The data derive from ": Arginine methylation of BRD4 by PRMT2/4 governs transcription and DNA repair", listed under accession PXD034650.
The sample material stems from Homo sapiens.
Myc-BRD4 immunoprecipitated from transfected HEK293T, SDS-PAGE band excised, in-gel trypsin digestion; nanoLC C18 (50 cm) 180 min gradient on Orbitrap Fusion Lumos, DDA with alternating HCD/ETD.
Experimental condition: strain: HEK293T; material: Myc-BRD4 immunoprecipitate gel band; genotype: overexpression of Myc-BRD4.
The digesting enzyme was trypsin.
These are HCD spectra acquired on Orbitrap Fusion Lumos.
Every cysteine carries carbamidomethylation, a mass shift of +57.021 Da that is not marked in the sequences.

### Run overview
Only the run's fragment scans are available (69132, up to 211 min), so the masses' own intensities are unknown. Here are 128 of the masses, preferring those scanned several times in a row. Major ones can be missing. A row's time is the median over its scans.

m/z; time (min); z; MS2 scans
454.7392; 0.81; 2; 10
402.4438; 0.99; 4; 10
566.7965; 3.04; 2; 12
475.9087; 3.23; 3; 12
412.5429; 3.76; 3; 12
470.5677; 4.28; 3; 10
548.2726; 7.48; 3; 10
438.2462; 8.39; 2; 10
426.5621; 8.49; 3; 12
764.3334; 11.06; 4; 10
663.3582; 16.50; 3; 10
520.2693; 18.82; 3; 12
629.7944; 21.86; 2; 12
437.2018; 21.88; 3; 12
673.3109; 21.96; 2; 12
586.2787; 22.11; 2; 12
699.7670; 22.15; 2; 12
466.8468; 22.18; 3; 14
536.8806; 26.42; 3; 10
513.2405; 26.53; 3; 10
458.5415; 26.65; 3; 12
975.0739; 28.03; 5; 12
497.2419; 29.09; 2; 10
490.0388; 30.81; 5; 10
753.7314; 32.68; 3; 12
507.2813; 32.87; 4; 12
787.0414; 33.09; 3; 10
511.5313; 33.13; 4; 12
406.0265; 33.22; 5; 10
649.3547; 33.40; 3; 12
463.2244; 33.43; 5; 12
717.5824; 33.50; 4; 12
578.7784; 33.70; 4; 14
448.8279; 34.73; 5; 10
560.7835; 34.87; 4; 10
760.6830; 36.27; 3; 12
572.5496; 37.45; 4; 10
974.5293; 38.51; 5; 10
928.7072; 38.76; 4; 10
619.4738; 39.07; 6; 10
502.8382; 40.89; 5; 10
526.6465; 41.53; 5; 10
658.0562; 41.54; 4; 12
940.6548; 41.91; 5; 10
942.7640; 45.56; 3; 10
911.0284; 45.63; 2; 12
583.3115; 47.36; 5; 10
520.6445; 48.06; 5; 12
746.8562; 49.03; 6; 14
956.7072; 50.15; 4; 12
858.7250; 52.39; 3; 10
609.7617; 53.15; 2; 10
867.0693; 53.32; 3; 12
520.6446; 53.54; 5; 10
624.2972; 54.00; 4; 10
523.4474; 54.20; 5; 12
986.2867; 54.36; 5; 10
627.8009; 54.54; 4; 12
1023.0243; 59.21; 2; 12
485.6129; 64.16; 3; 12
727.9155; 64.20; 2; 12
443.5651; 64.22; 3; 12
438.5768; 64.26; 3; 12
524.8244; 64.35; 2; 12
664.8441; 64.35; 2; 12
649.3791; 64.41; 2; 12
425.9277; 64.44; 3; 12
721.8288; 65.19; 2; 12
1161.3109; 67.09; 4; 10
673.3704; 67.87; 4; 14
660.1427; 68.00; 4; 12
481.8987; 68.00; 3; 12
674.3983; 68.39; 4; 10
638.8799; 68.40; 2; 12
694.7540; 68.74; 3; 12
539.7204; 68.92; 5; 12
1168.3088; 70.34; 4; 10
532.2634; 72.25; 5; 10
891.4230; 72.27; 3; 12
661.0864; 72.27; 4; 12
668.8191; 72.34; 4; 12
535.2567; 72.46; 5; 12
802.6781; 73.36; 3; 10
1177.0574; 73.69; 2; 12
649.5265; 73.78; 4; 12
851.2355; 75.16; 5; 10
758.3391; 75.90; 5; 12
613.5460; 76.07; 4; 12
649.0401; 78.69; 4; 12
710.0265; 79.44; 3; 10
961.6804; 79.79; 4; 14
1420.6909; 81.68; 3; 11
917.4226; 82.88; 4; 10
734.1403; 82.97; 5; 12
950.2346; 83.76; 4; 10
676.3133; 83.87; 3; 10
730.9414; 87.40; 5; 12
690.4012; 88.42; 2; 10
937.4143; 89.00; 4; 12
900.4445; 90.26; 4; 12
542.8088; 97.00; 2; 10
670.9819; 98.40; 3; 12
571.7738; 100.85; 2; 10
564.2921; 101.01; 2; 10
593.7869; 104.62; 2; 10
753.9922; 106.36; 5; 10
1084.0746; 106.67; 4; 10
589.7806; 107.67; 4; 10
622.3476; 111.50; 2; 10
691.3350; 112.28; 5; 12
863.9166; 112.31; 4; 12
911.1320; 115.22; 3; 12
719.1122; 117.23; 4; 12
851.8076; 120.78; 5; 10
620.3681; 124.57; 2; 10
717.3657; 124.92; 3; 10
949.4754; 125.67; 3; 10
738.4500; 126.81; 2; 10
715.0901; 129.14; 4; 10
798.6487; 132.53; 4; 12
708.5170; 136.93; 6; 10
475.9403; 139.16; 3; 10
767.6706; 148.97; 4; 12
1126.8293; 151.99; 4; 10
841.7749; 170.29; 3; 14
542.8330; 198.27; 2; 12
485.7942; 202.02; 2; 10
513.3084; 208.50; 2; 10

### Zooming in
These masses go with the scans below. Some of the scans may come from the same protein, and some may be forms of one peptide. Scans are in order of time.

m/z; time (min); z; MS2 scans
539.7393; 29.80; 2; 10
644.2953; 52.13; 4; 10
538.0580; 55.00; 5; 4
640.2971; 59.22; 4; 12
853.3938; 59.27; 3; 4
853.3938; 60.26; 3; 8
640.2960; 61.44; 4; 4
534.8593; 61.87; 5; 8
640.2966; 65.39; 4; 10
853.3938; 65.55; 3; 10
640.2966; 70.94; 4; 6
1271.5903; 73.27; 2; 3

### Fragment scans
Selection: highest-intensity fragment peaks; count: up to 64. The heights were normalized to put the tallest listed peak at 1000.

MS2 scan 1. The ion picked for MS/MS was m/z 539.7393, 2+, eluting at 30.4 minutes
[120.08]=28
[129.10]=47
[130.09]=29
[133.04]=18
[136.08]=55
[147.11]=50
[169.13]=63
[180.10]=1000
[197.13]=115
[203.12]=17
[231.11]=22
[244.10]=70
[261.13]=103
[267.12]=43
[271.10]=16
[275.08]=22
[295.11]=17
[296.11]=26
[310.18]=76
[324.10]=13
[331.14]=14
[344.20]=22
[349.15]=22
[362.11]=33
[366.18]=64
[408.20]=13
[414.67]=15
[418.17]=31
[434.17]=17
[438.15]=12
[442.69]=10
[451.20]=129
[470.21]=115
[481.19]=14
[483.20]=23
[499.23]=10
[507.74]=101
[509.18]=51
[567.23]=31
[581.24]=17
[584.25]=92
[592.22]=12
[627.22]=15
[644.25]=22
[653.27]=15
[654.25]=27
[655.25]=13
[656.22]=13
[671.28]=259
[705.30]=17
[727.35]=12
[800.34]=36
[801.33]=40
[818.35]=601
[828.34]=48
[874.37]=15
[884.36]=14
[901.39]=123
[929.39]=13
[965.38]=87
First choice: LM(ox)FSNCYK - 0.99
Source protein: Bromodomain-containing protein 4 (BRD4, O60885) (or a close relative)
Assigned peaks:
| m/z | ion |
|---|---|
| 147.11 | y(1) +K |
| 310.18 | y(2) +Y |
| 470.21 | y(3) +C |
| 584.25 | y(4) +N |
| 671.28 | y(5) +S |
| 818.35 | y(6) +F |
| 965.38 | y(7) +M(ox) |
| 483.20 | y(7) 2+ |
| 261.13 | b(2) +LM(ox) |
| 408.20 | b(3) +F |
| 129.10 | y(1)-H2O |
| 130.09 | y(1)-NH3 |
| 567.23 | y(4)-NH3 |
| 653.27 | y(5)-H2O |
| 654.25 | y(5)-NH3 |
| 800.34 | y(6)-H2O |
| 801.33 | y(6)-NH3 |
| 901.39 | y(7)-CH4SO |
| 451.20 | y(7)-CH4SO 2+ |
| 197.13 | b(2)-CH4SO |
| 344.20 | b(3)-CH4SO |
| 705.30 | b(6)-CH4SO |
| 507.74 | precursor-CH4SO 2+ |
| 267.12 | M(ox)F-CO internal |
| 275.08 | NC internal |
| 295.11 | M(ox)F internal |
| 296.11 | CY-CO internal |
| 324.10 | CY internal |
| 331.14 | FSN-H2O internal |
| 349.15 | FSN internal |
| 362.11 | SNC internal |
| 438.15 | NCY internal |
| 509.18 | FSNC internal |
| 120.08 | imm. F |
| 133.04 | imm. C(cam) |
| 136.08 | imm. Y |

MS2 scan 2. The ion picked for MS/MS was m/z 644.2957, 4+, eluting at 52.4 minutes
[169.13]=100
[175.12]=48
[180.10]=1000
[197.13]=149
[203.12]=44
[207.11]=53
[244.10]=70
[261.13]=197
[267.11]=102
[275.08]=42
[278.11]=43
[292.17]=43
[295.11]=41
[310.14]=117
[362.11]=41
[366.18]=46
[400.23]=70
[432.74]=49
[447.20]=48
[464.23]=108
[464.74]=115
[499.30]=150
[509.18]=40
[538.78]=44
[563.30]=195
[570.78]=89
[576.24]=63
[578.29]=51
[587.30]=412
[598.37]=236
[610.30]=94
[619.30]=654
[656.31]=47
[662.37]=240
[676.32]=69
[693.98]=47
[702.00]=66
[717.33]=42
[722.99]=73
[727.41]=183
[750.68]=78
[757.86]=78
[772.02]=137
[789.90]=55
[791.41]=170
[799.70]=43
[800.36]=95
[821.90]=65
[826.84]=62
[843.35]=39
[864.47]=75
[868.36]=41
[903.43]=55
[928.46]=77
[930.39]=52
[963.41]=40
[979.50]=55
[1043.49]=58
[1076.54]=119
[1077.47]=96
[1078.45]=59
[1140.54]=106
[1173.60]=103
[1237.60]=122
First choice: LM(ox)FSNCYKYNPPDHEVVAM(ox)AR - 0.99
Source protein: Bromodomain-containing protein 4 (BRD4, O60885) (or a close relative)
Assigned peaks:
| m/z | ion |
|---|---|
| 175.12 | y(1) +R |
| 464.23 | y(4) +AM(ox)A |
| 563.30 | y(5) +V |
| 662.37 | y(6) +V |
| 791.41 | y(7) +E |
| 928.46 | y(8) +H |
| 464.74 | y(8) 2+ |
| 1043.49 | y(9) +D |
| 1140.54 | y(10) +P |
| 570.78 | y(10) 2+ |
| 1237.60 | y(11) +P |
| 619.30 | y(11) 2+ |
| 676.32 | y(12) 2+ +N |
| 757.86 | y(13) 2+ +Y |
| 821.90 | y(14) 2+ +K |
| 903.43 | y(15) 2+ +Y |
| 693.98 | y(17) 3+ +NC |
| 722.99 | y(18) 3+ +S |
| 772.02 | y(19) 3+ +F |
| 261.13 | b(2) +LM(ox) |
| 400.23 | y(4)-CH4SO |
| 447.20 | y(4)-NH3 |
| 499.30 | y(5)-CH4SO |
| 598.37 | y(6)-CH4SO |
| 727.41 | y(7)-CH4SO |
| 864.47 | y(8)-CH4SO |
| 432.74 | y(8)-CH4SO 2+ |
| 979.50 | y(9)-CH4SO |
| 1076.54 | y(10)-CH4SO |
| 538.78 | y(10)-CH4SO 2+ |
| 1173.60 | y(11)-CH4SO |
| 587.30 | y(11)-CH4SO 2+ |
| 610.30 | y(11)-H2O 2+ |
| 789.90 | y(14)-CH4SO 2+ |
| 197.13 | b(2)-CH4SO |
| 868.36 | b(7)-CH4SO |
| 310.14 | PPD internal |
| 362.11 | SNC internal |
| 366.18 | HEV internal |
| 509.18 | FSNC internal |
| 576.24 | PPDHE internal |

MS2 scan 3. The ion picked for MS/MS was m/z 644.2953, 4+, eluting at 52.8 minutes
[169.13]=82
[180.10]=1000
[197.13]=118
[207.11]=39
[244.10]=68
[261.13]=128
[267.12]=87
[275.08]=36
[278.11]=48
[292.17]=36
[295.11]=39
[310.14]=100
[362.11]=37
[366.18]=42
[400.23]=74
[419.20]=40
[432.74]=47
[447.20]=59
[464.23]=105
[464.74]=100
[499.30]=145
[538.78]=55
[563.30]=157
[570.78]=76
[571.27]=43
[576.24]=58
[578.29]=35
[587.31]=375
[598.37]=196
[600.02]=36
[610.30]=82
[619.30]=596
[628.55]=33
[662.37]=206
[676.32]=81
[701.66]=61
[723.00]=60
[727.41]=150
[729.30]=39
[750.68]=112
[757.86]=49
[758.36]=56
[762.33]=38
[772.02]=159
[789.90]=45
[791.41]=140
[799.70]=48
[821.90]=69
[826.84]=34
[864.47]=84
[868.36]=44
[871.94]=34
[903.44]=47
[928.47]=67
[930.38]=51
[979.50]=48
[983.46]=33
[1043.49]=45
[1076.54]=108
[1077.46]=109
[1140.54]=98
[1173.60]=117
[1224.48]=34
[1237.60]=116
The same precursor as scan 2 and at about the same time. Shared peaks include scan 2's y(11), y(11) 2+, y(12) 2+, y(13) 2+, y(14) 2+, y(15) 2+, y(18) 3+ and y(19) 3+.
First choice: LM(ox)FSNCYKYNPPDHEVVAM(ox)AR - 0.99
Source protein: Bromodomain-containing protein 4 (BRD4, O60885) (or a close relative)
Assigned peaks:
| m/z | ion |
|---|---|
| 464.23 | y(4) |
| 563.30 | y(5) +V |
| 662.37 | y(6) +V |
| 791.41 | y(7) +E |
| 928.47 | y(8) +H |
| 464.74 | y(8) 2+ |
| 1043.49 | y(9) +D |
| 1140.54 | y(10) +P |
| 570.78 | y(10) 2+ |
| 1237.60 | y(11) +P |
| 619.30 | y(11) 2+ |
| 676.32 | y(12) 2+ +N |
| 757.86 | y(13) 2+ +Y |
| 821.90 | y(14) 2+ +K |
| 903.44 | y(15) 2+ +Y |
| 983.46 | y(16) 2+ +C |
| 723.00 | y(18) 3+ +SN |
| 772.02 | y(19) 3+ +F |
| 261.13 | b(2) +LM(ox) |
| 400.23 | y(4)-CH4SO |
| 447.20 | y(4)-NH3 |
| 499.30 | y(5)-CH4SO |
| 598.37 | y(6)-CH4SO |
| 727.41 | y(7)-CH4SO |
| 864.47 | y(8)-CH4SO |
| 432.74 | y(8)-CH4SO 2+ |
| 979.50 | y(9)-CH4SO |
| 1076.54 | y(10)-CH4SO |
| 538.78 | y(10)-CH4SO 2+ |
| 1173.60 | y(11)-CH4SO |
| 587.31 | y(11)-CH4SO 2+ |
| 610.30 | y(11)-H2O 2+ |
| 789.90 | y(14)-CH4SO 2+ |
| 197.13 | b(2)-CH4SO |
| 868.36 | b(7)-CH4SO |
| 310.14 | PPD internal |
| 362.11 | SNC internal |
| 366.18 | HEV internal |
| 576.24 | PPDHE internal |
| 758.36 | y(13) 2+ iso1 |

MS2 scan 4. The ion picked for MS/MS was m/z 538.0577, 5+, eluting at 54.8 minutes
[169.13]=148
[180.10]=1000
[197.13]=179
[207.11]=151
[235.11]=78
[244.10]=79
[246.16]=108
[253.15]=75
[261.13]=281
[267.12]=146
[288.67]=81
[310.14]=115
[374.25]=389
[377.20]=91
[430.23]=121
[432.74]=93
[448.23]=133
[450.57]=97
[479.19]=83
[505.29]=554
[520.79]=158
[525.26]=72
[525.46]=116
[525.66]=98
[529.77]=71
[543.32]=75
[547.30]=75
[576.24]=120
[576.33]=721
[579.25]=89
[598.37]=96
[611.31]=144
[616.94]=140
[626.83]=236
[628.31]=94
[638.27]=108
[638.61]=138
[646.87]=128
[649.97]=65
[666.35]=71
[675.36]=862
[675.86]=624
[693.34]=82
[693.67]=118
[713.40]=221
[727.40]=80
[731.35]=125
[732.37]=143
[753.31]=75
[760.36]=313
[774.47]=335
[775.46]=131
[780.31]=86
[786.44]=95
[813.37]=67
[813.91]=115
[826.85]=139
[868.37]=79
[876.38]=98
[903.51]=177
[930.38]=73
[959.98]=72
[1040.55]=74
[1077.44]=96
Compared with scan 2, the neutral mass is about 112.10 Da heavier. Shared peaks include that scan's b(2). Shifted by that mass, divided by the ion's charge: that scan's y(4) to 576.33 (y(5) here), y(6) to 774.47 (y(7) here), y(7) to 903.51 (y(8) here), y(8) 2+ to 520.79 (y(9) 2+ here), y(10) 2+ to 626.83 (y(11) 2+ here).
First choice: LM(ox)FSNCYKYNPPDHEVVAMARK - 0.99
Source protein: Bromodomain-containing protein 4 (BRD4, O60885) (or a close relative)
Assigned peaks:
| m/z | ion |
|---|---|
| 374.25 | y(3) +ARK |
| 505.29 | y(4) +M |
| 253.15 | y(4) 2+ |
| 576.33 | y(5) +A |
| 288.67 | y(5) 2+ |
| 774.47 | y(7) +VV |
| 903.51 | y(8) +E |
| 520.79 | y(9) 2+ +H |
| 626.83 | y(11) 2+ +PD |
| 450.57 | y(12) 3+ +P |
| 732.37 | y(13) 2+ +N |
| 813.91 | y(14) 2+ +Y |
| 693.34 | y(17) 3+ +CYK |
| 731.35 | y(18) 3+ +N |
| 760.36 | y(19) 3+ +S |
| 261.13 | b(2) +LM(ox) |
| 638.27 | b(15) 3+ |
| 666.35 | y(12)-H2O 2+ |
| 197.13 | b(2)-CH4SO |
| 868.37 | b(7)-CH4SO |
| 525.26 | precursor-CH4SO 5+ |
| 207.11 | FS-CO internal |
| 235.11 | FS internal |
| 310.14 | PPD internal |
| 479.19 | PDHE internal |
| 576.24 | PPDHE internal |
| 525.46 | precursor-CH4SO 5+ iso1 |
| 525.66 | precursor-CH4SO 5+ iso2 |
| 638.61 | b(15) 3+ iso1 |
| 693.67 | y(17) 3+ iso1 |

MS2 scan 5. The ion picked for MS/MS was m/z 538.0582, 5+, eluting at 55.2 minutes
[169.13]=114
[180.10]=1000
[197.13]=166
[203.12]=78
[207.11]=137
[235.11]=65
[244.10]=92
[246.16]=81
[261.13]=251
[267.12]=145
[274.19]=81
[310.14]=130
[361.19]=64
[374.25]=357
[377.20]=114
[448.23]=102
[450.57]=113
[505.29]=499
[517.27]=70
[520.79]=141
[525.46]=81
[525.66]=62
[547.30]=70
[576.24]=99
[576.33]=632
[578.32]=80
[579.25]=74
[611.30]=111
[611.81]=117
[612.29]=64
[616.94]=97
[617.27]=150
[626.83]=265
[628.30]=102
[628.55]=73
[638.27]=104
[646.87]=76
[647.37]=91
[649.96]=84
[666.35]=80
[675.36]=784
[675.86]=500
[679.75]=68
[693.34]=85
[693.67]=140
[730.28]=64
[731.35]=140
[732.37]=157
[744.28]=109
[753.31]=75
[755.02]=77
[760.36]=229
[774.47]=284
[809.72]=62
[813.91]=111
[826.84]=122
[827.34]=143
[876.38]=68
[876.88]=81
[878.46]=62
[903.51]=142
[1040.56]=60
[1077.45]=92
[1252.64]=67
Same precursor as scan 4 and at about the same time. Recurring here: scan 4's y(8), y(9) 2+, y(11) 2+, y(12) 3+, y(14) 2+, y(17) 3+, y(18) 3+ and y(19) 3+.
First choice: LM(ox)FSNCYKYNPPDHEVVAMARK - 0.99
Source protein: Bromodomain-containing protein 4 (BRD4, O60885) (or a close relative)
Assigned peaks:
| m/z | ion |
|---|---|
| 374.25 | y(3) +ARK |
| 505.29 | y(4) +M |
| 576.33 | y(5) +A |
| 774.47 | y(7) +VV |
| 903.51 | y(8) +E |
| 1040.56 | y(9) +H |
| 520.79 | y(9) 2+ |
| 1252.64 | y(11) +PD |
| 626.83 | y(11) 2+ |
| 675.36 | y(12) 2+ +P |
| 450.57 | y(12) 3+ |
| 813.91 | y(14) 2+ +YN |
| 693.34 | y(17) 3+ +CYK |
| 731.35 | y(18) 3+ +N |
| 760.36 | y(19) 3+ +S |
| 261.13 | b(2) +LM(ox) |
| 638.27 | b(15) 3+ |
| 666.35 | y(12)-H2O 2+ |
| 197.13 | b(2)-CH4SO |
| 207.11 | FS-CO internal |
| 235.11 | FS internal |
| 310.14 | PPD internal |
| 576.24 | PPDHE internal |
| 693.67 | y(17) 3+ iso1 |

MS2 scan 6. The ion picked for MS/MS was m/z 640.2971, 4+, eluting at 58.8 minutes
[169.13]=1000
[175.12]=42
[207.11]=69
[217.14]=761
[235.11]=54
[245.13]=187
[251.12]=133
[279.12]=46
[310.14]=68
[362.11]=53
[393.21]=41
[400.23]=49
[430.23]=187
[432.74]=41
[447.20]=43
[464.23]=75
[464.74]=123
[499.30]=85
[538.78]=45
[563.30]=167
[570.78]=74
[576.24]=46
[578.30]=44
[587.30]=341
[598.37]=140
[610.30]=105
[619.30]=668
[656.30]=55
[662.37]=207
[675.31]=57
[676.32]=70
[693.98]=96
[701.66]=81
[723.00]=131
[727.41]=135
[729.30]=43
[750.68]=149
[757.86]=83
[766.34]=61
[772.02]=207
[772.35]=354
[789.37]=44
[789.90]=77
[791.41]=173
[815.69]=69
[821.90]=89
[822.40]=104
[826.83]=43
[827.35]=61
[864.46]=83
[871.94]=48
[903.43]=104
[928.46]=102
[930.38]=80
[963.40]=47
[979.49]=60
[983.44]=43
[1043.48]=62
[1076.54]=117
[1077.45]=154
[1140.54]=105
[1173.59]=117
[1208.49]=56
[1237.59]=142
Against scan 3, the neutral mass is about 15.99 Da lighter. Recurring here: that scan's y(11) 2+, y(12) 2+, y(13) 2+, y(14) 2+, y(15) 2+, y(16) 2+, y(18) 3+ and y(19) 3+. Moved by the same mass: that scan's b(2) to 245.13.
First choice: LMFSNCYKYNPPDHEVVAM(ox)AR - 0.99
Source protein: Bromodomain-containing protein 4 (BRD4, O60885) (or a close relative)
Assigned peaks:
| m/z | ion |
|---|---|
| 175.12 | y(1) +R |
| 464.23 | y(4) +AM(ox)A |
| 563.30 | y(5) +V |
| 662.37 | y(6) +V |
| 791.41 | y(7) +E |
| 928.46 | y(8) +H |
| 464.74 | y(8) 2+ |
| 1140.54 | y(10) +PD |
| 570.78 | y(10) 2+ |
| 1237.59 | y(11) +P |
| 619.30 | y(11) 2+ |
| 676.32 | y(12) 2+ +N |
| 757.86 | y(13) 2+ +Y |
| 821.90 | y(14) 2+ +K |
| 903.43 | y(15) 2+ +Y |
| 983.44 | y(16) 2+ +C |
| 693.98 | y(17) 3+ +N |
| 723.00 | y(18) 3+ +S |
| 772.02 | y(19) 3+ +F |
| 815.69 | y(20) 3+ +M |
| 245.13 | b(2) +LM |
| 400.23 | y(4)-CH4SO |
| 447.20 | y(4)-NH3 |
| 499.30 | y(5)-CH4SO |
| 598.37 | y(6)-CH4SO |
| 727.41 | y(7)-CH4SO |
| 864.46 | y(8)-CH4SO |
| 432.74 | y(8)-CH4SO 2+ |
| 979.49 | y(9)-CH4SO |
| 1076.54 | y(10)-CH4SO |
| 538.78 | y(10)-CH4SO 2+ |
| 1173.59 | y(11)-CH4SO |
| 587.30 | y(11)-CH4SO 2+ |
| 610.30 | y(11)-H2O 2+ |
| 789.90 | y(14)-CH4SO 2+ |
| 217.14 | a(2) |
| 207.11 | FS-CO internal |
| 235.11 | FS internal |
| 251.12 | MF-CO internal |
| 279.12 | MF internal |
| 310.14 | PPD internal |
| 362.11 | SNC internal |
| 576.24 | PPDHE internal |
| 675.31 | PPDHEV internal |
| 772.35 | y(19) 3+ iso1 |
| 822.40 | y(14) 2+ iso1 |

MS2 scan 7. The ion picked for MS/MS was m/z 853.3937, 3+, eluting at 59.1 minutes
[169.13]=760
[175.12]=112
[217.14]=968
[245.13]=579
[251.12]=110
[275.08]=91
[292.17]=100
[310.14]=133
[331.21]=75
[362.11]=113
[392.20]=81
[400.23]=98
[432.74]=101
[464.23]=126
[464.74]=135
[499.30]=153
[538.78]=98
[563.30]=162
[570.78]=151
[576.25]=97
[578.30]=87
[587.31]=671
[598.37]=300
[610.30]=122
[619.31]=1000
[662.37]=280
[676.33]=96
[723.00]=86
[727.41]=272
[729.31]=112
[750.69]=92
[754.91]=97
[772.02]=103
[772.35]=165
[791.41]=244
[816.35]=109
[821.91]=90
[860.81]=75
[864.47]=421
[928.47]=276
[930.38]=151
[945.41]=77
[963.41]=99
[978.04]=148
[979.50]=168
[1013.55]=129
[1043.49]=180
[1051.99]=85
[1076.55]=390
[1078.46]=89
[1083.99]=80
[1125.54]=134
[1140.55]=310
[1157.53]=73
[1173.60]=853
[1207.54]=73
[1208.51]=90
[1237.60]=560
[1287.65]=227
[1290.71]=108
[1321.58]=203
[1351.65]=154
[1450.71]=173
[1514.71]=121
Same neutral mass as scan 6, in a different charge state and at about the same time. The peaks in common include that scan's y(10), y(10) 2+, y(11), y(11) 2+, y(12) 2+, y(14) 2+, y(18) 3+ and y(19) 3+.
First choice: LMFSNCYKYNPPDHEVVAM(ox)AR - 0.99
Source protein: Bromodomain-containing protein 4 (BRD4, O60885) (or a close relative)
Assigned peaks:
| m/z | ion |
|---|---|
| 175.12 | y(1) +R |
| 464.23 | y(4) +AM(ox)A |
| 563.30 | y(5) +V |
| 662.37 | y(6) +V |
| 791.41 | y(7) +E |
| 928.47 | y(8) +H |
| 464.74 | y(8) 2+ |
| 1043.49 | y(9) +D |
| 1140.55 | y(10) +P |
| 570.78 | y(10) 2+ |
| 1237.60 | y(11) +P |
| 619.31 | y(11) 2+ |
| 1351.65 | y(12) +N |
| 676.33 | y(12) 2+ |
| 1514.71 | y(13) +Y |
| 821.91 | y(14) 2+ +K |
| 1083.99 | y(18) 2+ |
| 723.00 | y(18) 3+ |
| 1157.53 | y(19) 2+ +F |
| 772.02 | y(19) 3+ |
| 245.13 | b(2) +LM |
| 392.20 | b(3) +F |
| 1207.54 | b(9) |
| 1321.58 | b(10) +N |
| 400.23 | y(4)-CH4SO |
| 499.30 | y(5)-CH4SO |
| 598.37 | y(6)-CH4SO |
| 727.41 | y(7)-CH4SO |
| 864.47 | y(8)-CH4SO |
| 432.74 | y(8)-CH4SO 2+ |
| 979.50 | y(9)-CH4SO |
| 1076.55 | y(10)-CH4SO |
| 538.78 | y(10)-CH4SO 2+ |
| 1173.60 | y(11)-CH4SO |
| 587.31 | y(11)-CH4SO 2+ |
| 610.30 | y(11)-H2O 2+ |
| 1287.65 | y(12)-CH4SO |
| 1450.71 | y(13)-CH4SO |
| 1051.99 | y(18)-CH4SO 2+ |
| 576.25 | b(5)-NH3 |
| 217.14 | a(2) |
| 275.08 | NC internal |
| 292.17 | YK internal |
| 310.14 | PPD internal |
| 362.11 | SNC internal |
| 772.35 | y(19) 3+ iso1 |

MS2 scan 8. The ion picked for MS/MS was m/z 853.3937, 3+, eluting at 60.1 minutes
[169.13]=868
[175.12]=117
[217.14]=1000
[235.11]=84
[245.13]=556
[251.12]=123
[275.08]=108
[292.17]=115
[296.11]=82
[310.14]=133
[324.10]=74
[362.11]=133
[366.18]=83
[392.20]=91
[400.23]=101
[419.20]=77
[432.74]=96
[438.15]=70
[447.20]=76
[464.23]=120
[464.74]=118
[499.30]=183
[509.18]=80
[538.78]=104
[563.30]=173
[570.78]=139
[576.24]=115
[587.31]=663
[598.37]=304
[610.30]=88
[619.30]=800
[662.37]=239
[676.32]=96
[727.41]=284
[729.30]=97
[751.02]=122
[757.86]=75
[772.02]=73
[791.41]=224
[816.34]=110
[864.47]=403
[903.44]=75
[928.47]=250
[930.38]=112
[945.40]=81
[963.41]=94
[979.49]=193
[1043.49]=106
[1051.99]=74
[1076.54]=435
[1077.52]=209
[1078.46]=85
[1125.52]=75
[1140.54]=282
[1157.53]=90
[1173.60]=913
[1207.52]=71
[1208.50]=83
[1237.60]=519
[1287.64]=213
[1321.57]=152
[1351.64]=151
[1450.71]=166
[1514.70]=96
Same precursor as scan 7. Recurring here: that scan's y(10) 2+, y(11), y(11) 2+, y(12), y(12) 2+, y(13), y(19) 2+ and y(19) 3+.
First choice: LMFSNCYKYNPPDHEVVAM(ox)AR - 0.99
Source protein: Bromodomain-containing protein 4 (BRD4, O60885) (or a close relative)
Assigned peaks:
| m/z | ion |
|---|---|
| 175.12 | y(1) +R |
| 464.23 | y(4) +AM(ox)A |
| 563.30 | y(5) +V |
| 662.37 | y(6) +V |
| 791.41 | y(7) +E |
| 928.47 | y(8) +H |
| 464.74 | y(8) 2+ |
| 1043.49 | y(9) +D |
| 1140.54 | y(10) +P |
| 570.78 | y(10) 2+ |
| 1237.60 | y(11) +P |
| 619.30 | y(11) 2+ |
| 1351.64 | y(12) +N |
| 676.32 | y(12) 2+ |
| 1514.70 | y(13) +Y |
| 757.86 | y(13) 2+ |
| 903.44 | y(15) 2+ +YK |
| 1157.53 | y(19) 2+ |
| 772.02 | y(19) 3+ |
| 245.13 | b(2) +LM |
| 392.20 | b(3) +F |
| 1207.52 | b(9) |
| 1321.57 | b(10) +N |
| 400.23 | y(4)-CH4SO |
| 447.20 | y(4)-NH3 |
| 499.30 | y(5)-CH4SO |
| 598.37 | y(6)-CH4SO |
| 727.41 | y(7)-CH4SO |
| 864.47 | y(8)-CH4SO |
| 432.74 | y(8)-CH4SO 2+ |
| 979.49 | y(9)-CH4SO |
| 1076.54 | y(10)-CH4SO |
| 538.78 | y(10)-CH4SO 2+ |
| 1173.60 | y(11)-CH4SO |
| 587.31 | y(11)-CH4SO 2+ |
| 610.30 | y(11)-H2O 2+ |
| 1287.64 | y(12)-CH4SO |
| 1450.71 | y(13)-CH4SO |
| 1125.52 | y(19)-CH4SO 2+ |
| 576.24 | b(5)-NH3 |
| 217.14 | a(2) |
| 235.11 | FS internal |
| 275.08 | NC internal |
| 292.17 | YK internal |
| 296.11 | CY-CO internal |
| 310.14 | PPD internal |
| 324.10 | CY internal |
| 362.11 | SNC internal |
| 366.18 | HEV internal |
| 438.15 | NCY internal |
| 509.18 | FSNC internal |

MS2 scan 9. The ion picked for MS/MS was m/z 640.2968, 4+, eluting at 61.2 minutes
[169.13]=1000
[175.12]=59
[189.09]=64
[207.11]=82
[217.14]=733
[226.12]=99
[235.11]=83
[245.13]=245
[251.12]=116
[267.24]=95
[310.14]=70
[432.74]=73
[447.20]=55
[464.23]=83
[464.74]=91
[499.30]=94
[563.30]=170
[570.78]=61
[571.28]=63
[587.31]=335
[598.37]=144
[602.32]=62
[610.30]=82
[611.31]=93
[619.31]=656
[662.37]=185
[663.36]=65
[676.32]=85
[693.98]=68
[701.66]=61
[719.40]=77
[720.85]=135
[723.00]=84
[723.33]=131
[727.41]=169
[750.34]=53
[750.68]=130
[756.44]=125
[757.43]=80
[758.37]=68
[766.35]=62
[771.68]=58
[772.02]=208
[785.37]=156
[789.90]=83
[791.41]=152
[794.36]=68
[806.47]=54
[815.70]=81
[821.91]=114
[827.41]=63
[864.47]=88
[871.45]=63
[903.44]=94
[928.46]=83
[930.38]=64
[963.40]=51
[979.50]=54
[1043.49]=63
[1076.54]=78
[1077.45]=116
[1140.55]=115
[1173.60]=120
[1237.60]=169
The same neutral mass as scan 7, at another charge, but 2 min later. Shared peaks include scan 7's y(10), y(10) 2+, y(11), y(11) 2+, y(12) 2+, y(14) 2+, y(18) 3+ and y(19) 3+.
First choice: LMFSNCYKYNPPDHEVVAM(ox)AR - 0.99
Source protein: Bromodomain-containing protein 4 (BRD4, O60885) (or a close relative)
Assigned peaks:
| m/z | ion |
|---|---|
| 175.12 | y(1) +R |
| 464.23 | y(4) +AM(ox)A |
| 563.30 | y(5) +V |
| 662.37 | y(6) +V |
| 791.41 | y(7) +E |
| 928.46 | y(8) +H |
| 464.74 | y(8) 2+ |
| 1043.49 | y(9) +D |
| 1140.55 | y(10) +P |
| 570.78 | y(10) 2+ |
| 1237.60 | y(11) +P |
| 619.31 | y(11) 2+ |
| 676.32 | y(12) 2+ +N |
| 821.91 | y(14) 2+ +KY |
| 903.44 | y(15) 2+ +Y |
| 693.98 | y(17) 3+ +NC |
| 723.00 | y(18) 3+ +S |
| 772.02 | y(19) 3+ +F |
| 815.70 | y(20) 3+ +M |
| 245.13 | b(2) +LM |
| 771.68 | b(19) 3+ |
| 447.20 | y(4)-NH3 |
| 499.30 | y(5)-CH4SO |
| 598.37 | y(6)-CH4SO |
| 727.41 | y(7)-CH4SO |
| 864.47 | y(8)-CH4SO |
| 432.74 | y(8)-CH4SO 2+ |
| 979.50 | y(9)-CH4SO |
| 1173.60 | y(11)-CH4SO |
| 587.31 | y(11)-CH4SO 2+ |
| 610.30 | y(11)-H2O 2+ |
| 789.90 | y(14)-CH4SO 2+ |
| 217.14 | a(2) |
| 207.11 | FS-CO internal |
| 235.11 | FS internal |
| 310.14 | PPD internal |
| 571.28 | y(10) 2+ iso1 |
| 723.33 | y(18) 3+ iso1 |

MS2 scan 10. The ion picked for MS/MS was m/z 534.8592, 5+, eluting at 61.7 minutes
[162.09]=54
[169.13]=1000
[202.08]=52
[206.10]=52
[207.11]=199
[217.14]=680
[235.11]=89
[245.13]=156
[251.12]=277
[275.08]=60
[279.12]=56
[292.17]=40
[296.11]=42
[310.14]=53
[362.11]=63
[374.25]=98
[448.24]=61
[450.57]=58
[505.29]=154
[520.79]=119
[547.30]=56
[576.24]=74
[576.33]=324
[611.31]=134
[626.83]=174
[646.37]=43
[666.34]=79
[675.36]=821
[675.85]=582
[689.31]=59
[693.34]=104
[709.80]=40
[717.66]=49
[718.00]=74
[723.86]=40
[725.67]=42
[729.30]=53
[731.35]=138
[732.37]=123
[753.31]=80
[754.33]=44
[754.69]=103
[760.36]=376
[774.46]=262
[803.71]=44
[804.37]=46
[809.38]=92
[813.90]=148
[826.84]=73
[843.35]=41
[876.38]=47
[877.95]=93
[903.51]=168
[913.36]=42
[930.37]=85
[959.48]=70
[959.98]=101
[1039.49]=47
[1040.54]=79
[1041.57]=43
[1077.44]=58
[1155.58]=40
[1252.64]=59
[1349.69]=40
Relative to scan 4, this peptide measures about 15.99 Da lighter. Shared peaks include that scan's y(9) 2+, y(11) 2+, y(12) 3+, y(13) 2+, y(14) 2+, y(17) 3+, y(18) 3+ and y(19) 3+. Shifted by that mass: that scan's b(2) to 245.13.
First choice: LMFSNCYKYNPPDHEVVAMARK - 0.99
Source protein: Bromodomain-containing protein 4 (BRD4, O60885) (or a close relative)
Assigned peaks:
| m/z | ion |
|---|---|
| 374.25 | y(3) +ARK |
| 505.29 | y(4) +M |
| 576.33 | y(5) +A |
| 774.46 | y(7) +VV |
| 903.51 | y(8) +E |
| 520.79 | y(9) 2+ +H |
| 1155.58 | y(10) +D |
| 1252.64 | y(11) +P |
| 626.83 | y(11) 2+ |
| 1349.69 | y(12) +P |
| 675.36 | y(12) 2+ |
| 450.57 | y(12) 3+ |
| 732.37 | y(13) 2+ +N |
| 813.90 | y(14) 2+ +Y |
| 877.95 | y(15) 2+ +K |
| 959.48 | y(16) 2+ +Y |
| 1039.49 | y(17) 2+ +C |
| 693.34 | y(17) 3+ |
| 731.35 | y(18) 3+ +N |
| 760.36 | y(19) 3+ +S |
| 809.38 | y(20) 3+ +F |
| 245.13 | b(2) +LM |
| 753.31 | b(6) |
| 666.34 | y(12)-H2O 2+ |
| 723.86 | y(13)-NH3 2+ |
| 576.24 | b(5)-NH3 |
| 217.14 | a(2) |
| 202.08 | SN internal |
| 207.11 | FS-CO internal |
| 235.11 | FS internal |
| 251.12 | MF-CO internal |
| 275.08 | NC internal |
| 279.12 | MF internal |
| 292.17 | YK internal |
| 310.14 | PPD internal |
| 362.11 | SNC internal |
| 959.98 | y(16) 2+ iso1 |

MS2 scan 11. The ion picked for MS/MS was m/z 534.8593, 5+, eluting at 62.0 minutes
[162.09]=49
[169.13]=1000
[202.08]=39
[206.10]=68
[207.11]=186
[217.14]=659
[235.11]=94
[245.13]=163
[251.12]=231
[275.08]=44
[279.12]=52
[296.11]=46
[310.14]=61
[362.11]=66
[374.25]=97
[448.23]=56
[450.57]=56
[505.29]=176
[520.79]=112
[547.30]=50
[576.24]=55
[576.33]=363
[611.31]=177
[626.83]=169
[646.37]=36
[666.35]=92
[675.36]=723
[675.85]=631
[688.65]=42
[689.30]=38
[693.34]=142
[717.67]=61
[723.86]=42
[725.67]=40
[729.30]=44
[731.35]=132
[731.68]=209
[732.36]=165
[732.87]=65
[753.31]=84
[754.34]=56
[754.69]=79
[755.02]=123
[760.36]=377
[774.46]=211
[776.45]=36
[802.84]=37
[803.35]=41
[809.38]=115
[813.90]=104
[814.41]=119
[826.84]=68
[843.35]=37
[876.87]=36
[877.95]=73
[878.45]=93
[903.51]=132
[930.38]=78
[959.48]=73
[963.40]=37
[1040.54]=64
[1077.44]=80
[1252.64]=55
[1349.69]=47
Same precursor as scan 10 and at about the same time. Recurring here: that scan's y(13) 2+, y(14) 2+, y(15) 2+, y(16) 2+, y(17) 3+, y(18) 3+, y(19) 3+ and y(20) 3+.
First choice: LMFSNCYKYNPPDHEVVAMARK - 0.99
Source protein: Bromodomain-containing protein 4 (BRD4, O60885) (or a close relative)
Assigned peaks:
| m/z | ion |
|---|---|
| 374.25 | y(3) +ARK |
| 505.29 | y(4) +M |
| 576.33 | y(5) +A |
| 774.46 | y(7) +VV |
| 903.51 | y(8) +E |
| 520.79 | y(9) 2+ +H |
| 1252.64 | y(11) +PD |
| 626.83 | y(11) 2+ |
| 1349.69 | y(12) +P |
| 675.36 | y(12) 2+ |
| 450.57 | y(12) 3+ |
| 732.36 | y(13) 2+ +N |
| 813.90 | y(14) 2+ +Y |
| 877.95 | y(15) 2+ +K |
| 959.48 | y(16) 2+ +Y |
| 693.34 | y(17) 3+ +C |
| 731.35 | y(18) 3+ +N |
| 760.36 | y(19) 3+ +S |
| 809.38 | y(20) 3+ +F |
| 245.13 | b(2) +LM |
| 753.31 | b(6) |
| 666.35 | y(12)-H2O 2+ |
| 723.86 | y(13)-NH3 2+ |
| 576.24 | b(5)-NH3 |
| 217.14 | a(2) |
| 202.08 | SN internal |
| 207.11 | FS-CO internal |
| 235.11 | FS internal |
| 251.12 | MF-CO internal |
| 275.08 | NC internal |
| 279.12 | MF internal |
| 310.14 | PPD internal |
| 362.11 | SNC internal |
| 731.68 | y(18) 3+ iso1 |
| 814.41 | y(14) 2+ iso1 |
| 878.45 | y(15) 2+ iso1 |

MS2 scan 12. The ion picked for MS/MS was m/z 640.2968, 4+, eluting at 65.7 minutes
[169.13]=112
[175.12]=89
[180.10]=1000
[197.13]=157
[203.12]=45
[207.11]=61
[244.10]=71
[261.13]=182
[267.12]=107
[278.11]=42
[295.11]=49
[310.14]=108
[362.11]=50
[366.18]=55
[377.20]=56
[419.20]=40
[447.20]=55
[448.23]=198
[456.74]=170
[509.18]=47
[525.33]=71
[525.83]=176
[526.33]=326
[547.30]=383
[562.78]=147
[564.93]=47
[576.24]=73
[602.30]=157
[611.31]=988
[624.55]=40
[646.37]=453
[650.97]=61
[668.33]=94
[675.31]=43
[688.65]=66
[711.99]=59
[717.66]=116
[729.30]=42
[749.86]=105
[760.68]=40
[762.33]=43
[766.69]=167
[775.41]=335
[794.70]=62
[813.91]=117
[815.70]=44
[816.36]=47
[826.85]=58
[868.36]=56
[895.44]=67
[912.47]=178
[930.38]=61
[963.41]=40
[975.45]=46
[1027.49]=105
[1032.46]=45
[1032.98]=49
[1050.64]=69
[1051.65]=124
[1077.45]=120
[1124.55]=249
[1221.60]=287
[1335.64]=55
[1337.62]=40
Relative to scan 3, this peptide measures about 15.99 Da lighter. The peaks in common include that scan's b(2). Shifted by that mass: scan 3's y(4) to 448.23, y(5) to 547.30, y(6) to 646.37, y(7) to 775.41, y(8) to 912.47.
First choice: LM(ox)FSNCYKYNPPDHEVVAMAR - 0.99
Source protein: Bromodomain-containing protein 4 (BRD4, O60885) (or a close relative)
Assigned peaks:
| m/z | ion |
|---|---|
| 175.12 | y(1) +R |
| 377.20 | y(3) +MA |
| 448.23 | y(4) +A |
| 547.30 | y(5) +V |
| 646.37 | y(6) +V |
| 775.41 | y(7) +E |
| 912.47 | y(8) +H |
| 456.74 | y(8) 2+ |
| 1027.49 | y(9) +D |
| 1124.55 | y(10) +P |
| 562.78 | y(10) 2+ |
| 1221.60 | y(11) +P |
| 611.31 | y(11) 2+ |
| 1335.64 | y(12) +N |
| 668.33 | y(12) 2+ |
| 749.86 | y(13) 2+ +Y |
| 813.91 | y(14) 2+ +K |
| 895.44 | y(15) 2+ +Y |
| 975.45 | y(16) 2+ +C |
| 688.65 | y(17) 3+ +N |
| 717.66 | y(18) 3+ +S |
| 766.69 | y(19) 3+ +F |
| 815.70 | y(20) 3+ +M(ox) |
| 261.13 | b(2) +LM(ox) |
| 602.30 | y(11)-H2O 2+ |
| 197.13 | b(2)-CH4SO |
| 267.12 | M(ox)F-CO internal |
| 278.11 | YN internal |
| 295.11 | M(ox)F internal |
| 310.14 | PPD internal |
| 362.11 | SNC internal |
| 366.18 | HEV internal |
| 447.20 | PPDH internal |
| 509.18 | FSNC internal |
| 576.24 | PPDHE internal |
| 675.31 | PPDHEV internal |

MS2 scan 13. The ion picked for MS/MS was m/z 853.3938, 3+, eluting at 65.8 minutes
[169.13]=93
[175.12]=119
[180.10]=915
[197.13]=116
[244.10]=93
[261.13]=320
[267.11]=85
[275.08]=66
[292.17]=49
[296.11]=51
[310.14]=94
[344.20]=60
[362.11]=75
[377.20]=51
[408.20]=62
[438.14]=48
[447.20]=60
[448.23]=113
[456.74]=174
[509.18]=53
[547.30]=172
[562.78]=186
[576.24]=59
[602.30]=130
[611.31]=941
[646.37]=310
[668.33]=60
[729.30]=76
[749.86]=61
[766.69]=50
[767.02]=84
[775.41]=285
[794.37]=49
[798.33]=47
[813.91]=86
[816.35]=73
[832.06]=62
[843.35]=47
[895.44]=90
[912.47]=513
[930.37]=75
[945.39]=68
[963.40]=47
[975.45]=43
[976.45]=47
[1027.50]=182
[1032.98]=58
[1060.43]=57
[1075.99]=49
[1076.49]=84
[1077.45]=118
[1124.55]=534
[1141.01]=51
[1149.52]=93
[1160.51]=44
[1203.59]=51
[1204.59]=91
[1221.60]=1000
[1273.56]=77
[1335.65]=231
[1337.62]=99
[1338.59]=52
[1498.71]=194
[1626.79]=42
Same neutral mass as scan 12, in a different charge state and at about the same time. The peaks in common include that scan's y(11) 2+, y(12), y(12) 2+, y(13) 2+, y(14) 2+, y(15) 2+, y(16) 2+ and y(19) 3+.
First choice: LM(ox)FSNCYKYNPPDHEVVAMAR - 0.99
Source protein: Bromodomain-containing protein 4 (BRD4, O60885) (or a close relative)
Assigned peaks:
| m/z | ion |
|---|---|
| 175.12 | y(1) +R |
| 377.20 | y(3) +MA |
| 448.23 | y(4) +A |
| 547.30 | y(5) +V |
| 646.37 | y(6) +V |
| 775.41 | y(7) +E |
| 912.47 | y(8) +H |
| 456.74 | y(8) 2+ |
| 1027.50 | y(9) +D |
| 1124.55 | y(10) +P |
| 562.78 | y(10) 2+ |
| 1221.60 | y(11) +P |
| 611.31 | y(11) 2+ |
| 1335.65 | y(12) +N |
| 668.33 | y(12) 2+ |
| 1498.71 | y(13) +Y |
| 749.86 | y(13) 2+ |
| 1626.79 | y(14) +K |
| 813.91 | y(14) 2+ |
| 895.44 | y(15) 2+ +Y |
| 975.45 | y(16) 2+ +C |
| 1075.99 | y(18) 2+ +SN |
| 1149.52 | y(19) 2+ +F |
| 766.69 | y(19) 3+ |
| 261.13 | b(2) +LM(ox) |
| 408.20 | b(3) +F |
| 1203.59 | y(11)-H2O |
| 1204.59 | y(11)-NH3 |
| 602.30 | y(11)-H2O 2+ |
| 1141.01 | y(19)-NH3 2+ |
| 197.13 | b(2)-CH4SO |
| 344.20 | b(3)-CH4SO |
| 1273.56 | b(10)-CH4SO |
| 832.06 | precursor-CH4SO 3+ |
| 275.08 | NC internal |
| 292.17 | YK internal |
| 310.14 | PPD internal |
| 362.11 | SNC internal |
| 438.14 | NCY internal |
| 447.20 | PPDH internal |
| 509.18 | FSNC internal |
| 576.24 | PPDHE internal |
| 767.02 | y(19) 3+ iso1 |
| 1076.49 | y(18) 2+ iso1 |

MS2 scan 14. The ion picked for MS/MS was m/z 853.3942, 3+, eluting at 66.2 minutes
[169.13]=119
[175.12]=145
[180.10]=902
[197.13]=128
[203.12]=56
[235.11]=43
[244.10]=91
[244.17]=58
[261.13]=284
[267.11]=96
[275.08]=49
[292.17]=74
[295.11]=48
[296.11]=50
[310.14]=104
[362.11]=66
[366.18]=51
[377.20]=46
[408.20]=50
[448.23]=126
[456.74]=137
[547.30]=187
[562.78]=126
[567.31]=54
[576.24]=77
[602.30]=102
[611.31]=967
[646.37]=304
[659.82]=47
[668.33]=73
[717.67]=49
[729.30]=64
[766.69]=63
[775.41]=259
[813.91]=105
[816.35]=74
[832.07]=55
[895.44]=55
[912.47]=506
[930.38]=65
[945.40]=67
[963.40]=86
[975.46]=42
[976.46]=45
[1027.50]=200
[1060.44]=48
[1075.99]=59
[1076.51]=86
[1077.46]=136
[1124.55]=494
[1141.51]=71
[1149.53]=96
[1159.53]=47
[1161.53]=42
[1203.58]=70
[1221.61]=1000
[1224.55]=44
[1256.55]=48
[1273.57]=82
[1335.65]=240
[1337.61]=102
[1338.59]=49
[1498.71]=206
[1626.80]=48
Same precursor as scan 13 and at about the same time. Shared peaks include that scan's y(13), y(14), y(14) 2+, y(15) 2+, y(16) 2+, y(18) 2+, y(19) 2+ and y(19) 3+.
First choice: LM(ox)FSNCYKYNPPDHEVVAMAR - 0.99
Source protein: Bromodomain-containing protein 4 (BRD4, O60885) (or a close relative)
Assigned peaks:
| m/z | ion |
|---|---|
| 175.12 | y(1) +R |
| 377.20 | y(3) +MA |
| 448.23 | y(4) +A |
| 547.30 | y(5) +V |
| 646.37 | y(6) +V |
| 775.41 | y(7) +E |
| 912.47 | y(8) +H |
| 456.74 | y(8) 2+ |
| 1027.50 | y(9) +D |
| 1124.55 | y(10) +P |
| 562.78 | y(10) 2+ |
| 1221.61 | y(11) +P |
| 611.31 | y(11) 2+ |
| 1335.65 | y(12) +N |
| 668.33 | y(12) 2+ |
| 1498.71 | y(13) +Y |
| 1626.80 | y(14) +K |
| 813.91 | y(14) 2+ |
| 895.44 | y(15) 2+ +Y |
| 975.46 | y(16) 2+ +C |
| 1075.99 | y(18) 2+ +SN |
| 717.67 | y(18) 3+ |
| 1149.53 | y(19) 2+ +F |
| 766.69 | y(19) 3+ |
| 261.13 | b(2) +LM(ox) |
| 408.20 | b(3) +F |
| 602.30 | y(11)-H2O 2+ |
| 659.82 | y(12)-NH3 2+ |
| 197.13 | b(2)-CH4SO |
| 1159.53 | b(9)-CH4SO |
| 1273.57 | b(10)-CH4SO |
| 832.07 | precursor-CH4SO 3+ |
| 235.11 | FS internal |
| 275.08 | NC internal |
| 292.17 | YK internal |
| 295.11 | M(ox)F internal |
| 310.14 | PPD internal |
| 362.11 | SNC internal |
| 366.18 | HEV internal |
| 576.24 | PPDHE internal |

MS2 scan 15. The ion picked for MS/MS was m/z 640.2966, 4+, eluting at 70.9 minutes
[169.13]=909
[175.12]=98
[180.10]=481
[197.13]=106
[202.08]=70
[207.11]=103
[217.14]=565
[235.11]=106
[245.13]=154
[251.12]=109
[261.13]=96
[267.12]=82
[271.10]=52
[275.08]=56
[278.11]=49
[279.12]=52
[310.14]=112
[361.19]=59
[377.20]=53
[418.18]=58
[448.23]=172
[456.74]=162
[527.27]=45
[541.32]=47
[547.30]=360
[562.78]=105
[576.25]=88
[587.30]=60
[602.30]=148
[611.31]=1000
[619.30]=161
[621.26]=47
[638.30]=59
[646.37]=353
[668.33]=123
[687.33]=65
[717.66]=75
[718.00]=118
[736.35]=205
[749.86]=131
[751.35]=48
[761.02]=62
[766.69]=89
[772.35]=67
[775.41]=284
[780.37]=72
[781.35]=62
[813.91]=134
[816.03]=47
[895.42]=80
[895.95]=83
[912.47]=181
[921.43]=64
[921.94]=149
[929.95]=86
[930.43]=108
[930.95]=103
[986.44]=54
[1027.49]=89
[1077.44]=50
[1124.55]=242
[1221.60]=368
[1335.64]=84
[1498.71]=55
The same precursor as scan 12, but 5 min later. Recurring here: scan 12's y(11), y(11) 2+, y(12), y(12) 2+, y(13) 2+, y(14) 2+, y(18) 3+ and y(19) 3+.
First choice: LM(ox)FSNCYKYNPPDHEVVAMAR - 0.99
Source protein: Bromodomain-containing protein 4 (BRD4, O60885) (or a close relative)
Assigned peaks:
| m/z | ion |
|---|---|
| 175.12 | y(1) +R |
| 377.20 | y(3) +MA |
| 448.23 | y(4) +A |
| 547.30 | y(5) +V |
| 646.37 | y(6) +V |
| 775.41 | y(7) +E |
| 912.47 | y(8) +H |
| 456.74 | y(8) 2+ |
| 1027.49 | y(9) +D |
| 1124.55 | y(10) +P |
| 562.78 | y(10) 2+ |
| 1221.60 | y(11) +P |
| 611.31 | y(11) 2+ |
| 1335.64 | y(12) +N |
| 668.33 | y(12) 2+ |
| 1498.71 | y(13) +Y |
| 749.86 | y(13) 2+ |
| 813.91 | y(14) 2+ +K |
| 717.66 | y(18) 3+ |
| 766.69 | y(19) 3+ +F |
| 261.13 | b(2) +LM(ox) |
| 602.30 | y(11)-H2O 2+ |
| 197.13 | b(2)-CH4SO |
| 202.08 | SN internal |
| 207.11 | FS-CO internal |
| 235.11 | FS internal |
| 275.08 | NC internal |
| 278.11 | YN internal |
| 310.14 | PPD internal |
| 576.25 | PPDHE internal |
| 718.00 | y(18) 3+ iso1 |

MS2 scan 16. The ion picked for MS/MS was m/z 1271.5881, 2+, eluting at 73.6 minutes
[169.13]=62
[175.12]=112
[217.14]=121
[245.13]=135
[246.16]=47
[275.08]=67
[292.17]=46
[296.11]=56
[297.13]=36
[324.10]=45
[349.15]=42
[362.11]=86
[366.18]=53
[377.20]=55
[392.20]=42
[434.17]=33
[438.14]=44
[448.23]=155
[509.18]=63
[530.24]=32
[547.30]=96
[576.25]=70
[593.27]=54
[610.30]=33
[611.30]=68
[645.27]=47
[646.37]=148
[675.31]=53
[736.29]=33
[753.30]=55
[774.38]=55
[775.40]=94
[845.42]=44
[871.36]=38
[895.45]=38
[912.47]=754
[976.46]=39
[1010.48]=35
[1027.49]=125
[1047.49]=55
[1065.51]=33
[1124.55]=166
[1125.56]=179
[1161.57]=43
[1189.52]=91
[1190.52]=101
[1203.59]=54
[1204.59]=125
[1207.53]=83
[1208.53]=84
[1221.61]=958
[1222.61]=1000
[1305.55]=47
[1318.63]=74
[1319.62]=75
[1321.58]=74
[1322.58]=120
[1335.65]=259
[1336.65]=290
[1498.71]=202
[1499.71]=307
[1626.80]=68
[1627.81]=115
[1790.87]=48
Compared with scan 15, the neutral mass is about 16.00 Da lighter. The peaks in common include that scan's y(7), y(8), y(9), y(10), y(11), y(11) 2+, y(12) and y(13). Shifted by that mass: that scan's b(2) to 245.13.
First choice: LMFSNCYKYNPPDHEVVAMAR - 0.99
Source protein: Bromodomain-containing protein 4 (BRD4, O60885) (or a close relative)
Assigned peaks:
| m/z | ion |
|---|---|
| 175.12 | y(1) +R |
| 246.16 | y(2) +A |
| 377.20 | y(3) +M |
| 448.23 | y(4) +A |
| 547.30 | y(5) +V |
| 646.37 | y(6) +V |
| 775.40 | y(7) +E |
| 912.47 | y(8) +H |
| 1027.49 | y(9) +D |
| 1124.55 | y(10) +P |
| 1221.61 | y(11) +P |
| 611.30 | y(11) 2+ |
| 1335.65 | y(12) +N |
| 1498.71 | y(13) +Y |
| 1626.80 | y(14) +K |
| 895.45 | y(15) 2+ +Y |
| 245.13 | b(2) +LM |
| 392.20 | b(3) +F |
| 593.27 | b(5) +SN |
| 753.30 | b(6) +C |
| 1207.53 | b(9) +YKY |
| 1321.58 | b(10) +N |
| 1010.48 | y(9)-NH3 |
| 1203.59 | y(11)-H2O |
| 1204.59 | y(11)-NH3 |
| 1318.63 | y(12)-NH3 |
| 576.25 | b(5)-NH3 |
| 736.29 | b(6)-NH3 |
| 1189.52 | b(9)-H2O |
| 1190.52 | b(9)-NH3 |
| 217.14 | a(2) |
| 275.08 | NC internal |
| 292.17 | YK internal |
| 296.11 | CY-CO internal |
| 324.10 | CY internal |
| 349.15 | FSN internal |
| 362.11 | SNC internal |
| 366.18 | HEV internal |
| 438.14 | NCY internal |
| 509.18 | FSNC internal |
| 675.31 | PPDHEV internal |
| 1125.56 | y(10) iso1 |
| 1208.53 | b(9) iso1 |
| 1222.61 | y(11) iso1 |
| 1319.62 | y(12)-NH3 iso1 |
| 1322.58 | b(10) iso1 |
| 1336.65 | y(12) iso1 |
| 1499.71 | y(13) iso1 |
| 1627.81 | y(14) iso1 |

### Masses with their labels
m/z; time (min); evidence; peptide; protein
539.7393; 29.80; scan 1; LM(ox)FSNCYK; BRD4 (or a close relative)
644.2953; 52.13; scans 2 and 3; LM(ox)FSNCYKYNPPDHEVVAM(ox)AR; BRD4 (or a close relative)
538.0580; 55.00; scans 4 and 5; LM(ox)FSNCYKYNPPDHEVVAMARK; BRD4 (or a close relative)
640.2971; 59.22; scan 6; LMFSNCYKYNPPDHEVVAM(ox)AR; BRD4 (or a close relative)
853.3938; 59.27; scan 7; LMFSNCYKYNPPDHEVVAM(ox)AR; BRD4 (or a close relative)
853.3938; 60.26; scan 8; LMFSNCYKYNPPDHEVVAM(ox)AR; BRD4 (or a close relative)
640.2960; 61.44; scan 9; LMFSNCYKYNPPDHEVVAM(ox)AR; BRD4 (or a close relative)
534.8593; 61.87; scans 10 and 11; LMFSNCYKYNPPDHEVVAMARK; BRD4 (or a close relative)
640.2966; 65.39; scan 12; LM(ox)FSNCYKYNPPDHEVVAMAR; BRD4 (or a close relative)
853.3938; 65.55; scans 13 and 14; LM(ox)FSNCYKYNPPDHEVVAMAR; BRD4 (or a close relative)
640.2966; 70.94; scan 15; LM(ox)FSNCYKYNPPDHEVVAMAR; BRD4 (or a close relative)
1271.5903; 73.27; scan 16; LMFSNCYKYNPPDHEVVAMAR; BRD4 (or a close relative)

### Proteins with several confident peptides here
- Scans 1, 2, 3, 4, 5, 6, 7, 8, 9, 10, 11, 12, 13, 14, 15 and 16: 3 peptides of Bromodomain-containing protein 4 (BRD4, O60885). These scans cover residues 424-445 of its 1362 residues. Each could also come from a close relative.